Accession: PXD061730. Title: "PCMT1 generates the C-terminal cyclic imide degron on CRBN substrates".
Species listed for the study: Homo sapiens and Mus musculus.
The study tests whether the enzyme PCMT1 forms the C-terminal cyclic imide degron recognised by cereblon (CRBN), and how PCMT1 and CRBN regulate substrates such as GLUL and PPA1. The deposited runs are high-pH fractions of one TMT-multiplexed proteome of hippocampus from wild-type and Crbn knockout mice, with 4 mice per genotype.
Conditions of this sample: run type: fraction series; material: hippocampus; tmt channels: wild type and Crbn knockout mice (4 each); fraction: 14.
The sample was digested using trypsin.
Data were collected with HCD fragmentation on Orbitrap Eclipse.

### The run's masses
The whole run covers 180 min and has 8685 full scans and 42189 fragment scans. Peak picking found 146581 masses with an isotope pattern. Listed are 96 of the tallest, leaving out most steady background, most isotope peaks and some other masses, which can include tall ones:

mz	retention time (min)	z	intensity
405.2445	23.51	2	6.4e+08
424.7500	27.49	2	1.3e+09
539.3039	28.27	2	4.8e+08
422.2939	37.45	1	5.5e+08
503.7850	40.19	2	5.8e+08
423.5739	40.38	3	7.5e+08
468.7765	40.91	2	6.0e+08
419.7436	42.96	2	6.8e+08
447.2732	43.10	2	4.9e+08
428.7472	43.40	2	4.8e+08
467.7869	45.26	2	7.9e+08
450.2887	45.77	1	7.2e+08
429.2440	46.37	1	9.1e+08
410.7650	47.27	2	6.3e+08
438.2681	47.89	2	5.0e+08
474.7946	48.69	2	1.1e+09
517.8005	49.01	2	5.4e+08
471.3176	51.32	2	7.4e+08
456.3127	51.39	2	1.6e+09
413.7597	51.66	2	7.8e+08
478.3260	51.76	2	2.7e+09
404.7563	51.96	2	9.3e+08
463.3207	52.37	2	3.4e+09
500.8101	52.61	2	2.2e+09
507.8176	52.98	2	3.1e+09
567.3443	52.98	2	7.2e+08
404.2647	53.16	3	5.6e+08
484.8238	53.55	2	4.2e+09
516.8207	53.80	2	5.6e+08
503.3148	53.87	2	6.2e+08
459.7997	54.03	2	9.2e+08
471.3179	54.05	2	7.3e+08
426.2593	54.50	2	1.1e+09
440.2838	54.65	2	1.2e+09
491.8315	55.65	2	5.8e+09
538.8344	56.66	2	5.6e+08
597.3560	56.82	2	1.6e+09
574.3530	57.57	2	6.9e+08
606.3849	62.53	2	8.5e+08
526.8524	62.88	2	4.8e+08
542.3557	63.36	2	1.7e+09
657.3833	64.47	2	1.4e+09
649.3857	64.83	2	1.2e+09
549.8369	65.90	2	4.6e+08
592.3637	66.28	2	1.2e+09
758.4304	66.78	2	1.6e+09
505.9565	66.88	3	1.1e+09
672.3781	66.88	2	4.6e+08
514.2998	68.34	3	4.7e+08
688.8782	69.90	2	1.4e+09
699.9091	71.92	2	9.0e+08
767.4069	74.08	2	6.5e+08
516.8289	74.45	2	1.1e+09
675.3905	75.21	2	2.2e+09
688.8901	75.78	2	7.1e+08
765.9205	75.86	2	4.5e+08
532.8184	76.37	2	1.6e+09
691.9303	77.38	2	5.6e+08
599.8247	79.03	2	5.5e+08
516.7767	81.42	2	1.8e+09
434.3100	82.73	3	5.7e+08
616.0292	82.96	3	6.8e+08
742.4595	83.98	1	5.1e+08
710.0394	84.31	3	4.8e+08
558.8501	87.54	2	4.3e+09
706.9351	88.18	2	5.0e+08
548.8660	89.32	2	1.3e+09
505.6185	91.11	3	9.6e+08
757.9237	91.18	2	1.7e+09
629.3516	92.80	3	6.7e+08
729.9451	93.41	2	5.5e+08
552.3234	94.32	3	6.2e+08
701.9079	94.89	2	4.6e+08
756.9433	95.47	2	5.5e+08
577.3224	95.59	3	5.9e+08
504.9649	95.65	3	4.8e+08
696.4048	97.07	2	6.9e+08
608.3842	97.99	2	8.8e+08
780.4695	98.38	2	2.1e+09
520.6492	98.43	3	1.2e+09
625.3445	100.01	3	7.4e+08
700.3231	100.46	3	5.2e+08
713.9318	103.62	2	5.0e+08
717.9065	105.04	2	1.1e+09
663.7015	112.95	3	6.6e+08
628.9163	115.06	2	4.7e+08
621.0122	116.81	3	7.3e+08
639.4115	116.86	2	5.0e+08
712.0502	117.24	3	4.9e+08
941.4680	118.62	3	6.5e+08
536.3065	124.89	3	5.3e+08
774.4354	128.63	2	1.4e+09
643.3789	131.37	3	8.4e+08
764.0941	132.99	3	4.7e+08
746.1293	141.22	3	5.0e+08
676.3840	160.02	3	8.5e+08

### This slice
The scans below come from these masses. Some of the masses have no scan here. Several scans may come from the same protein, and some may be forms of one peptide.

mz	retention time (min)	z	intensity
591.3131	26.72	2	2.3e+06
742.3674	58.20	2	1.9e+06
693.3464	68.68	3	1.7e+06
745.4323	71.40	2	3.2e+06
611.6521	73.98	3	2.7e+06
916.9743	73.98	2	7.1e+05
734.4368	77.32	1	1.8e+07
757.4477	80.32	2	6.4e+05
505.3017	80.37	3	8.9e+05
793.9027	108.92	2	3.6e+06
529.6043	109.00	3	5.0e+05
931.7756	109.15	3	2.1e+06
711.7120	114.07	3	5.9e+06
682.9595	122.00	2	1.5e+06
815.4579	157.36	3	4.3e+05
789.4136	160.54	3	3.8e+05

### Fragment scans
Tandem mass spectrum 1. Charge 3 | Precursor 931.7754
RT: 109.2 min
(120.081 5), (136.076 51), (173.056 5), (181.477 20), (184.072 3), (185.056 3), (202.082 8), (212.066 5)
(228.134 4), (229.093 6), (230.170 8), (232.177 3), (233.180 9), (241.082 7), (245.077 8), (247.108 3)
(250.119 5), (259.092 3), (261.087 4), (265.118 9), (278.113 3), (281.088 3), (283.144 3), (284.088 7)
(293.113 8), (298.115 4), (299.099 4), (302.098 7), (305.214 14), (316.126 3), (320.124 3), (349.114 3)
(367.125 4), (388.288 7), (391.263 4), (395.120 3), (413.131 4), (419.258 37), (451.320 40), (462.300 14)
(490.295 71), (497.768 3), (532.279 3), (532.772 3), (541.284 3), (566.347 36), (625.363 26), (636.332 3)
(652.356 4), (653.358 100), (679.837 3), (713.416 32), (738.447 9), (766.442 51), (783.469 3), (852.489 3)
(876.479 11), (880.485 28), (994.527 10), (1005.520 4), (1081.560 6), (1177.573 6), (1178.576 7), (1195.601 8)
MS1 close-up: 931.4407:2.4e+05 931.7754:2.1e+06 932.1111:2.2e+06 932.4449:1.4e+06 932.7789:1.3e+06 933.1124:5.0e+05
Annotation:
120.081	immonium F
136.076	immonium Y
173.056	internal GD
184.072	internal NS-H2O
202.082	internal NS
228.134	internal LN
229.093	internal NN
241.082	internal EE-H2O
245.077	internal DE
250.119	internal NY-CO
259.092	internal EE
265.118	internal YE-CO
278.113	internal NY
284.088	internal EGD-H2O
293.113	internal YE
298.115	internal NNS-H2O
302.098	internal EGD
305.214	tag ion
316.126	internal NNS
391.263	a1
419.258	b1
451.320	y1
462.300	a2
490.295	b2
566.347	y2
625.363	a3
636.332	b3-NH3
653.358	b3
713.416	y3
738.447	a4
766.442	b4
852.489	a5
876.479	y4
880.485	b5
994.527	b6
1005.520	y5
1081.560	b7
1177.573	y7
1178.576	b8-NH3
1195.601	b8
Putative peptide: [+304.2071]-NAYLNNSNYEEGDEYFDK[+304.2071], very strong

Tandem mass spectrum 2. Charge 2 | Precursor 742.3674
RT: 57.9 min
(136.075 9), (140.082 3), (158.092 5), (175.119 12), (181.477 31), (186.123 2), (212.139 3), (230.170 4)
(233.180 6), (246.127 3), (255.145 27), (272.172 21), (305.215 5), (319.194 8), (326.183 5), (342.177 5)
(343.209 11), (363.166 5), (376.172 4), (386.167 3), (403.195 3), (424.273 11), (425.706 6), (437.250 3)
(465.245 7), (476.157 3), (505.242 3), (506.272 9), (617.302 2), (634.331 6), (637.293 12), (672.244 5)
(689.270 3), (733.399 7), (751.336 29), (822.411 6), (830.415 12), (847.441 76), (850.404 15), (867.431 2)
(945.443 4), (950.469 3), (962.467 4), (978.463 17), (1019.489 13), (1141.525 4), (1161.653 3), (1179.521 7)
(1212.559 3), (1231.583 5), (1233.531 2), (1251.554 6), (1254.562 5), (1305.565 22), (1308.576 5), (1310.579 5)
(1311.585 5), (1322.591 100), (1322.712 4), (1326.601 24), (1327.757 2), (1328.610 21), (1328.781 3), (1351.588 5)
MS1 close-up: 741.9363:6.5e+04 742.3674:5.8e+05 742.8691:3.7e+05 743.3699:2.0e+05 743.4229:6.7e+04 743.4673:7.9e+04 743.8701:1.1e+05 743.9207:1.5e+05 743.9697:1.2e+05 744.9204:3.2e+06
Annotation:
136.075	immonium Y
158.092	y1-NH3
175.119	y1
255.145	y2-NH3
272.172	y2
305.215	tag ion
326.183	y3-NH3
342.177	internal NVQ
343.209	y3
363.166	internal QYA
386.167	internal GDNV
437.250	a1
465.245	b1
505.242	internal NVQY
506.272	y4
617.302	y5-NH3
634.331	y5
637.293	b3
733.399	y6
751.336	b4
822.411	a5
830.415	y7-NH3
847.441	y7
850.404	b5
945.443	y8-NH3
950.469	a6
962.467	y8
978.463	b6
1019.489	y9
1141.525	b7
1212.559	b8
Putative peptide: [+304.2071]-C[+57.0215]GDNVQYAPR, very strong

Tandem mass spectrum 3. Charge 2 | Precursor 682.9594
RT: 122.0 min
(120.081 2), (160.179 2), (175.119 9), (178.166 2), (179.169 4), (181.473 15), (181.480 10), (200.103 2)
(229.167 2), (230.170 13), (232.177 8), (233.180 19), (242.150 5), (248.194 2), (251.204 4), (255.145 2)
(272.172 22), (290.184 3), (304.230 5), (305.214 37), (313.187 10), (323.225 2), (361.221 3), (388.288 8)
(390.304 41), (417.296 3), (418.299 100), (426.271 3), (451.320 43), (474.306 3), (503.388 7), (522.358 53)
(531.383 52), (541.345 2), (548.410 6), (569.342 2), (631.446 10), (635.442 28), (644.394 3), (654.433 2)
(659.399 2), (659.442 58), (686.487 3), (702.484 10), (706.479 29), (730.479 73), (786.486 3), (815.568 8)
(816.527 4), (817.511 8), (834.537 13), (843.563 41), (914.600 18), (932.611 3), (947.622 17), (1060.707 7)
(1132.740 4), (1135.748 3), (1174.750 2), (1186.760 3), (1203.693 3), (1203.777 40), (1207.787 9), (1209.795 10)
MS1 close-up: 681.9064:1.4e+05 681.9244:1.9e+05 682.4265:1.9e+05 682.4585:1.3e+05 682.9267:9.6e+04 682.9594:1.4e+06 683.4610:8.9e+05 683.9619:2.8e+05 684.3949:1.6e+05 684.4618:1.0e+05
Annotation:
200.103	internal QA
242.150	internal LQ
305.214	tag ion
313.187	internal LQA
390.304	a1
418.299	b1
426.271	internal LQAI
451.320	y1
503.388	a2
522.358	y2
531.383	b2
631.446	a3
635.442	y3
659.442	b3
702.484	a4
706.479	y4
730.479	b4
815.568	a5
817.511	y5-NH3
834.537	y5
843.563	b5
914.600	b6
947.622	y6
Putative peptide: [+304.2071]-LLQAIAK[+304.2071], very strong

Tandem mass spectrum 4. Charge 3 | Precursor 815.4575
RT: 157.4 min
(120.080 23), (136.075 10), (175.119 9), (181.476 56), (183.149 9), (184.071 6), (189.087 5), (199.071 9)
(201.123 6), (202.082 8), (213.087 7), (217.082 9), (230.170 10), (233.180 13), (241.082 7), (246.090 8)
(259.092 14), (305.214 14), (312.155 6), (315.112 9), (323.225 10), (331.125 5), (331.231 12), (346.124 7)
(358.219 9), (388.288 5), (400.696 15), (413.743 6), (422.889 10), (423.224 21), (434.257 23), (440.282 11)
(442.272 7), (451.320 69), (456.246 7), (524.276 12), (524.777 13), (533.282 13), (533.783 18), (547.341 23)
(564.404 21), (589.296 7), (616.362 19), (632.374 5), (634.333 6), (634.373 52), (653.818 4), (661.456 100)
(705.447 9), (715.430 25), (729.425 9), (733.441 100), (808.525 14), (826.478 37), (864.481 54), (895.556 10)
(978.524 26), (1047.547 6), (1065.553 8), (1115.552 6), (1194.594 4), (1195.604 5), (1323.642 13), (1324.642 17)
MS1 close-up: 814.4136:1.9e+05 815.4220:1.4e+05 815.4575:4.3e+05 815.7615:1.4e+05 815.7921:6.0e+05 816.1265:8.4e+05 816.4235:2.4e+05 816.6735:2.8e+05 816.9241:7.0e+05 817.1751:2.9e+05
Annotation:
120.080	immonium F
184.071	internal NS-H2O
189.087	internal SE-CO
199.071	internal SE-H2O
201.123	internal LS
202.082	internal NS
217.082	internal SE
241.082	internal EE-H2O
246.090	internal MN
259.092	internal EE
305.214	tag ion
331.125	internal NSE
331.231	y3++
346.124	internal SEE
434.257	b1
451.320	y1
547.341	b2
564.404	y2
616.362	b3-H2O
634.373	b3
661.456	y3
705.447	a4
715.430	b4-H2O
733.441	b4
808.525	y4
864.481	b5
895.556	y5
978.524	b6
1047.547	b7-H2O
1065.553	b7
1194.594	b8
1195.604	b8 isotope
1323.642	b9
1324.642	b9 isotope
Putative peptide: [+304.2071]-ELSVMNSEELISFPLK[+304.2071], very strong

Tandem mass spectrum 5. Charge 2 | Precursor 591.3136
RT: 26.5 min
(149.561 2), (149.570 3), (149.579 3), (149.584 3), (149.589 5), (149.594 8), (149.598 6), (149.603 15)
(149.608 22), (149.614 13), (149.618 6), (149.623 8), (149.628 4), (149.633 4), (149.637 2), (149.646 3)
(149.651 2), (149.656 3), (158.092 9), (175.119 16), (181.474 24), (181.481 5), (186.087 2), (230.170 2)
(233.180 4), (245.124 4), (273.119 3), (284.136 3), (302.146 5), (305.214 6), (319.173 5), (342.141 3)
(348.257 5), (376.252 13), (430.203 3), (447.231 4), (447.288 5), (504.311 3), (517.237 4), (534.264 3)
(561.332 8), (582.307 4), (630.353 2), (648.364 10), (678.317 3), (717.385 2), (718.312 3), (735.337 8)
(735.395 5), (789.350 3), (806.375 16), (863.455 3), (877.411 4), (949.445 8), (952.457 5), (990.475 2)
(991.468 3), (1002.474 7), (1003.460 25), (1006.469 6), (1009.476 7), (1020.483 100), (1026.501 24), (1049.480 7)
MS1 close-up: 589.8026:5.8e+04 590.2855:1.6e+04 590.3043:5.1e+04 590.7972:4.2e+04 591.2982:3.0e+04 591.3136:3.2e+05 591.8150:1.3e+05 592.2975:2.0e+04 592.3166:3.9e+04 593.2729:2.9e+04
Annotation:
158.092	y1-NH3
175.119	y1
186.087	internal AGG
245.124	y2-NH3
273.119	internal SQG
302.146	y3-NH3
305.214	tag ion
319.173	y3
348.257	a1
376.252	b1
430.203	y4-NH3
447.231	y4
447.288	b2
504.311	b3
517.237	y5-NH3
534.264	y5
561.332	b4
582.307	p-H2O++
630.353	b5-H2O
648.364	b5
678.317	y7
717.385	b6-H2O
718.312	y8-NH3
735.337	y8
735.395	b6
789.350	y9-NH3
806.375	y9
863.455	b7
990.475	b9-NH3
Putative peptide: [+304.2071]-AAGGSSQGSR, very strong

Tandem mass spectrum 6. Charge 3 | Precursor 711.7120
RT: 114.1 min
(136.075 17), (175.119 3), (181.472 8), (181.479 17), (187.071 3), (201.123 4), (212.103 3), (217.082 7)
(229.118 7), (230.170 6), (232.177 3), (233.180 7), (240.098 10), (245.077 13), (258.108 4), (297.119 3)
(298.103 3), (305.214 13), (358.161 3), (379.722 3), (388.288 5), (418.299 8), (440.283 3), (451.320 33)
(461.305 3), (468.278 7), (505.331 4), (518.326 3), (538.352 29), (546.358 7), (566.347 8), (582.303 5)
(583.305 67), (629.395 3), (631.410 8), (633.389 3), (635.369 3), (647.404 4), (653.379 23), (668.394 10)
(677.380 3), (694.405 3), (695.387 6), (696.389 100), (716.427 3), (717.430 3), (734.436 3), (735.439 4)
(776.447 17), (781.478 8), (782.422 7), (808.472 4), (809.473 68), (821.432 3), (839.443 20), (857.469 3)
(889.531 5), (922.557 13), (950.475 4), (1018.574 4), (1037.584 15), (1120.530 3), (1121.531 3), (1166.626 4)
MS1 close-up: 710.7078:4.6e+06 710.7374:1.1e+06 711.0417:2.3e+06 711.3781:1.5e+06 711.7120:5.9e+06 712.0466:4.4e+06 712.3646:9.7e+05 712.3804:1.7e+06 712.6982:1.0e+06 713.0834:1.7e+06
Annotation:
136.075	immonium Y
187.071	internal GE
201.123	internal DL-CO
217.082	internal DE-CO
229.118	internal DL
240.098	internal EQ-H2O
245.077	internal DE
258.108	internal EQ
305.214	tag ion
358.161	internal LDE
440.283	a1
451.320	y1
468.278	b1
538.352	y2
583.305	b2
635.369	y3-H2O
653.379	y3
668.394	a3
696.389	b3
781.478	a4
782.422	y4
809.473	b4
821.432	y5-H2O
839.443	y5
922.557	b5
950.475	y6-NH3
1037.584	b6
1166.626	b7
Putative peptide: [+304.2071]-YDLILDEQGEDSK[+304.2071], very strong
Probable co-eluting peptide: [+304.2071]-LQTELEQEYQDK[+304.2071], 3+, precursor 711.38. Ions: b2 546.358, y2 566.347, b3 647.404, y3 694.405, b4 776.447, y4 857.469, b5 889.531, b6 1018.574

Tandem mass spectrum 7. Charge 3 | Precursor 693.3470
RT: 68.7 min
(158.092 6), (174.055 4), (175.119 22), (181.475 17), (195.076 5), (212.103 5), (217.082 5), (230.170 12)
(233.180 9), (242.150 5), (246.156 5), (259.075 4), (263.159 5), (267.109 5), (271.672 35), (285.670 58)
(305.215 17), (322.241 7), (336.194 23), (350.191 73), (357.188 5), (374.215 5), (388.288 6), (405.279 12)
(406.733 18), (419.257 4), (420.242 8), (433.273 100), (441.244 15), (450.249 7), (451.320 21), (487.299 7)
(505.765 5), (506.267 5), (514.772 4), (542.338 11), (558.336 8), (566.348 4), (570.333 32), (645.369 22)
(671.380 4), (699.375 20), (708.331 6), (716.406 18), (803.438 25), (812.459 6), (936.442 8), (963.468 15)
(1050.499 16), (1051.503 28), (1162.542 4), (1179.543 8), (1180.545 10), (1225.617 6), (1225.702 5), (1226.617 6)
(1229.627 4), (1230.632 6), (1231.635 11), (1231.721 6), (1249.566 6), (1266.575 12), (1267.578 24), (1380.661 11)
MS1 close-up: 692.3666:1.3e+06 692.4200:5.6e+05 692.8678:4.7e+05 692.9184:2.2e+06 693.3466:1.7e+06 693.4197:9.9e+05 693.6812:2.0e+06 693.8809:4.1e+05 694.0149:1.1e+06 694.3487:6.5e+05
Annotation:
158.092	y1-NH3
175.119	y1
217.082	internal SE
242.150	internal LQ
246.156	y2
267.109	internal HE
285.670	b2++
305.215	tag ion
350.191	b3++
357.188	y3-NH3
374.215	y3
405.279	a1
406.733	b4++
433.273	b1
441.244	b5-H2O++
450.249	b5++
487.299	y4
505.765	b6-H2O++
506.267	b6-H2O++ isotope
514.772	b6++
542.338	a2
558.336	y5
570.333	b2
645.369	y6
671.380	a3
699.375	b3
708.331	b10-H2O++
716.406	y7
803.438	y8
812.459	b4
963.468	y9
1050.499	y10
1179.543	y11
1180.545	y11 isotope
1266.575	y12
Putative peptide: [+304.2071]-QHELSESC[+57.0215]SASALQAR, very strong

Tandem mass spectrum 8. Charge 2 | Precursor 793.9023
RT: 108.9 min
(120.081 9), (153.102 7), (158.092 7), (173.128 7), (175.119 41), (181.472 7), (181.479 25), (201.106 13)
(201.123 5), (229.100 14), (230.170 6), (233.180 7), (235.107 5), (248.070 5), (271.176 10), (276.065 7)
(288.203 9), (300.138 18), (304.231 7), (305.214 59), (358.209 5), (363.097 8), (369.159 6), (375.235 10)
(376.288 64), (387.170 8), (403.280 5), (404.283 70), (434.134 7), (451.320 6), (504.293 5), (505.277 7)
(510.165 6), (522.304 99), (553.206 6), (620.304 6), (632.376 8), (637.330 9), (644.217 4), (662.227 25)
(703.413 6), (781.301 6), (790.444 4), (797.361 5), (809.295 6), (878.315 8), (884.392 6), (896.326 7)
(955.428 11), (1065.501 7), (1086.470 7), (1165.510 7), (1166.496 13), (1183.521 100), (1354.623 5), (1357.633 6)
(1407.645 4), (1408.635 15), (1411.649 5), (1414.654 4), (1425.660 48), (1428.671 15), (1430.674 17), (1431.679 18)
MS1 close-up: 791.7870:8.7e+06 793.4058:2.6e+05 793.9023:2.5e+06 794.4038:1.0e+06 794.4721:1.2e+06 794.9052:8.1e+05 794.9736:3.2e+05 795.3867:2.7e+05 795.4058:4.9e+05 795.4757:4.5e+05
Annotation:
120.081	immonium F
158.092	y1-NH3
173.128	internal SI-CO
175.119	y1
201.106	internal PM-CO
201.123	internal SI
229.100	internal PM
235.107	internal FS
248.070	internal SC[+57.0215]
271.176	y2-NH3
276.065	internal C[+57.0215]D
288.203	y2
300.138	internal PMA
305.214	tag ion
358.209	y3-NH3
363.097	internal SC[+57.0215]D
375.235	y3
376.288	a1
387.170	internal PMAS
404.283	b1
434.134	internal ASC[+57.0215]D
504.293	y4-H2O
505.277	y4-NH3
510.165	internal SC[+57.0215]DF
522.304	y4
620.304	y5-NH3
632.376	b3
637.330	y5
662.227	internal PMASC[+57.0215]D
703.413	b4
790.444	b5
797.361	y6
884.392	y7
955.428	y8
1065.501	b7
1086.470	y9
1165.510	y10-H2O
1166.496	y10-NH3
1183.521	y10
Putative peptide: [+304.2071]-VPMASC[+57.0215]DFSIR, very strong

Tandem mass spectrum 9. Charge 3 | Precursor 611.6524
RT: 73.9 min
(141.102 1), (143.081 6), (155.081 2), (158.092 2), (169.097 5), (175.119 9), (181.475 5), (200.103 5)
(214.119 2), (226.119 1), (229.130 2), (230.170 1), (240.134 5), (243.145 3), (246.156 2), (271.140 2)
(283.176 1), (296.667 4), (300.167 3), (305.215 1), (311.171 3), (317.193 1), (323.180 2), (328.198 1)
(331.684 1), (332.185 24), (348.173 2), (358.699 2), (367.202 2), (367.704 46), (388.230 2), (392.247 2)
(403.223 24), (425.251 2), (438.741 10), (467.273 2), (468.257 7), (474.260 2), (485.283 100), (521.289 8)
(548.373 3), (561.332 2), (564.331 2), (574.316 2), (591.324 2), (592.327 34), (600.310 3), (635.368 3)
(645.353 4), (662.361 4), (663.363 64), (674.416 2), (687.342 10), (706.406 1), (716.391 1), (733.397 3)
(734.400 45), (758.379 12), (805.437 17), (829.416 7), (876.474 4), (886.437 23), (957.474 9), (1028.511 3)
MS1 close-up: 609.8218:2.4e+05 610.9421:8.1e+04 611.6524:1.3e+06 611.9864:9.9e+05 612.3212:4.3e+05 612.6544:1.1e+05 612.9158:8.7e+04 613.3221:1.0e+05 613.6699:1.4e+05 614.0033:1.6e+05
Annotation:
141.102	internal PA-CO
143.081	internal AA
158.092	y1-NH3
169.097	internal PA
175.119	y1
200.103	internal AAG
214.119	internal AAA
229.130	y2-NH3
240.134	internal PAA
243.145	y5++
246.156	y2
271.140	internal AAAG
300.167	y3-NH3
305.215	tag ion
311.171	internal PAAA
317.193	y3
388.230	y4
392.247	b1
468.257	y5-NH3
485.283	y5
521.289	b2
564.331	a3
574.316	b3-H2O
592.327	b3
600.310	y6
635.368	a4
645.353	b4-H2O
663.363	b4
687.342	y7
706.406	a5
716.391	b5-H2O
734.400	b5
758.379	y8
805.437	b6
829.416	y9
876.474	b7
886.437	y10
957.474	y11
1028.511	y12
Putative peptide: [+304.2071]-SEAAAAAAGAASDPAAAR, very strong

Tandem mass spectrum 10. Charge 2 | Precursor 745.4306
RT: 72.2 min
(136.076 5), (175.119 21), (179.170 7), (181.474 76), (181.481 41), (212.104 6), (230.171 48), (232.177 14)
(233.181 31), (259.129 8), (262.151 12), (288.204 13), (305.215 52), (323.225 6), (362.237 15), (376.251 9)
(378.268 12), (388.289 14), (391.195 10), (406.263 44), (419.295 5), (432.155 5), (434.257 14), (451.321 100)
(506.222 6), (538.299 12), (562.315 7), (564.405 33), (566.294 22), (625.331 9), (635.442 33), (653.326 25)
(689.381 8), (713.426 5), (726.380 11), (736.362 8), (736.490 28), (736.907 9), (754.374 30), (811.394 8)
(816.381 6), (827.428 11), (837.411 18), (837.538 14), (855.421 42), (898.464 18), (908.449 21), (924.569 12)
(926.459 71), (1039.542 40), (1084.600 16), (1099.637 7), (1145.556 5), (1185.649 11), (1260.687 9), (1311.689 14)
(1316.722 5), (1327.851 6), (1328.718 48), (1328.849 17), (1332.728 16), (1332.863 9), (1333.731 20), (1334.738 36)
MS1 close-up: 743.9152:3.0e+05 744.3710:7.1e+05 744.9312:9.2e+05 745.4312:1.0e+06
Annotation:
305.215	tag ion
378.268	a1
406.263	b1
451.321	y1
538.299	a2
564.405	y2
566.294	b2
625.331	a3
635.442	y3
653.326	b3
726.380	a4
736.362	b4-H2O
736.490	y4
754.374	b4
827.428	a5
837.411	b5-H2O
837.538	y5
855.421	b5
898.464	a6
908.449	b6-H2O
924.569	y6
926.459	b6
1039.542	b7
1084.600	y7
Putative peptide: [+304.2071]-TC[+57.0215]STTALK[+304.2071], very strong

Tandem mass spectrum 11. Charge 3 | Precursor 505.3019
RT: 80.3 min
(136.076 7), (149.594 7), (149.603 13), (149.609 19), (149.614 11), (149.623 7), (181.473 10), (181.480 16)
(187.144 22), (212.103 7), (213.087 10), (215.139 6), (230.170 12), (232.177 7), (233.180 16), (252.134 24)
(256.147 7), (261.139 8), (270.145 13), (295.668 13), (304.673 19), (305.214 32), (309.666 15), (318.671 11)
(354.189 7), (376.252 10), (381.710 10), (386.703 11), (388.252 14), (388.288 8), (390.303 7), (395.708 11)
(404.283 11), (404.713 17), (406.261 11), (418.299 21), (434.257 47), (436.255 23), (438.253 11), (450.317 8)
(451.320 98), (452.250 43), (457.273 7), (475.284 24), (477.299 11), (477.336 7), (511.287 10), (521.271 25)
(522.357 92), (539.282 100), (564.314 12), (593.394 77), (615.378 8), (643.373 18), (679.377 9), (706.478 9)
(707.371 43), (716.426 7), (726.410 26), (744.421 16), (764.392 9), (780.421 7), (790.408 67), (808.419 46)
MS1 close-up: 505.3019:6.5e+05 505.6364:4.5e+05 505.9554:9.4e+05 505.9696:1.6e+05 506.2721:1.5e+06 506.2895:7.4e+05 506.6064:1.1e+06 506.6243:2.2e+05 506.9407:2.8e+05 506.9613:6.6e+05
Annotation:
187.144	internal TI-CO
215.139	internal TI
252.134	internal PAT-H2O
270.145	internal PAT
305.214	tag ion
451.320	y1
452.250	b1
475.284	b2-CH4SO
511.287	a2
521.271	b2-H2O
522.357	y2
539.282	b2
593.394	y3
643.373	b4-CH4SO
679.377	a4
706.478	y4
707.371	b4
744.421	b5-CH4SO
780.421	a5
790.408	b5-H2O
808.419	b5
Putative peptide: [+304.2071]-M[+15.9949]SPATIAAK[+304.2071], very strong

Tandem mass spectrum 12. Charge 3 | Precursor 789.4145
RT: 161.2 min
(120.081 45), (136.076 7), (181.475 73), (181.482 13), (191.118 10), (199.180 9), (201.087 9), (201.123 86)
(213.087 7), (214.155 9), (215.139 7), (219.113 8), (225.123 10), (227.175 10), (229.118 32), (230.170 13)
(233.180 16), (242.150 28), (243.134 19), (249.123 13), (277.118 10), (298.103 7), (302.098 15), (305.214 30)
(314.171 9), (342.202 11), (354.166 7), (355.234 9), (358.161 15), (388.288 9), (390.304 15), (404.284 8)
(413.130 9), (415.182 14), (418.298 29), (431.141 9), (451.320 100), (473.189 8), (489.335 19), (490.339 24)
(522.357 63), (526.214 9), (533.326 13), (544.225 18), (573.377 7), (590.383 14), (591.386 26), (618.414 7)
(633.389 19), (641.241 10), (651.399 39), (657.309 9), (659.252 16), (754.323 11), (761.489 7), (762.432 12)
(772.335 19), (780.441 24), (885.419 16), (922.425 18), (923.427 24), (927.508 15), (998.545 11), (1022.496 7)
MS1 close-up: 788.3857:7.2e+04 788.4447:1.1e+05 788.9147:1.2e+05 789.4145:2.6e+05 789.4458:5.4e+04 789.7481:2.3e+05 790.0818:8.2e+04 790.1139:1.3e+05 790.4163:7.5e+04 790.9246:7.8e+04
Annotation:
120.081	immonium F
191.118	internal AF-CO
199.180	internal LL-CO
201.087	internal EA
201.123	a2
214.155	internal IQ-CO
215.139	internal LE-CO
219.113	internal AF
225.123	internal LE-H2O
227.175	internal LL
229.118	b2
242.150	internal IQ
243.134	internal LE
249.123	internal FE-CO
277.118	internal FE
302.098	internal DAD
305.214	tag ion
314.171	internal LEA
342.202	internal DLL
355.234	internal LIQ
358.161	b3
415.182	internal DADL
431.141	internal EDAD
451.320	y1
473.189	b4
522.357	y2
526.214	b5-H2O
544.225	b5
633.389	y3-H2O
641.241	b6-H2O
651.399	y3
659.252	b6
754.323	b7-H2O
762.432	y4-H2O
772.335	b7
780.441	y4
885.419	b8
927.508	y5
998.545	y6
Putative peptide: DLEDADLLIQLEAFEEAK[+304.2071], very strong

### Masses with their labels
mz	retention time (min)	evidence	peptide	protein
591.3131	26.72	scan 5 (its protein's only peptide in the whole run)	[+304.2071]-AAGGSSQGSR	Nsmce3 (rests on one peptide)
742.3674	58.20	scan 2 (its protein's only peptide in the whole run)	[+304.2071]-C[+57.0215]GDNVQYAPR	Ephb2 (rests on one peptide)
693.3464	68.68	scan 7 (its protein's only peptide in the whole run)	[+304.2071]-QHELSESC[+57.0215]SASALQAR	Vps37a (rests on one peptide)
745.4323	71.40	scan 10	[+304.2071]-TC[+57.0215]STTALK[+304.2071]	Hp1bp3
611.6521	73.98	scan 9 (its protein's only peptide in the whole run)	[+304.2071]-SEAAAAAAGAASDPAAAR	Naa30 (rests on one peptide)
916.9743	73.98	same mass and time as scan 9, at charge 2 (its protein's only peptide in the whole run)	[+304.2071]-SEAAAAAAGAASDPAAAR	Naa30 (rests on one peptide)
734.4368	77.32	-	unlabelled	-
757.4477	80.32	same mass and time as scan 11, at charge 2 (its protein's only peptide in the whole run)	[+304.2071]-M[+15.9949]SPATIAAK[+304.2071]	Mtss2 (rests on one peptide)
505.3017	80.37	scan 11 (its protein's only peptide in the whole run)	[+304.2071]-M[+15.9949]SPATIAAK[+304.2071]	Mtss2 (rests on one peptide)
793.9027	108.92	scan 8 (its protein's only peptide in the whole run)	[+304.2071]-VPMASC[+57.0215]DFSIR	Gba1 (rests on one peptide)
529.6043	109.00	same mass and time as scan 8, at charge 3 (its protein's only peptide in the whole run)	[+304.2071]-VPMASC[+57.0215]DFSIR	Gba1 (rests on one peptide)
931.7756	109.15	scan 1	[+304.2071]-NAYLNNSNYEEGDEYFDK[+304.2071]	Slc12a6
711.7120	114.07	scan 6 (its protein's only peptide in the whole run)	[+304.2071]-YDLILDEQGEDSK[+304.2071]	Ppil4 (rests on one peptide)
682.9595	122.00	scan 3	[+304.2071]-LLQAIAK[+304.2071]	Slc12a6 (or a close relative)
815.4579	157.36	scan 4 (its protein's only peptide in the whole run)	[+304.2071]-ELSVMNSEELISFPLK[+304.2071]	Morc2a (rests on one peptide)
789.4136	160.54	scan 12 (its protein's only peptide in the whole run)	DLEDADLLIQLEAFEEAK[+304.2071]	Inf2 (rests on one peptide)

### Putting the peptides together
- Scans 1 and 3: 2 peptides of Solute carrier family 12 member 6 (Slc12a6, Q924N4). These scans cover residues 114-131 and 594-600 of its 1150 residues. 1 of the peptides could also come from a close relative.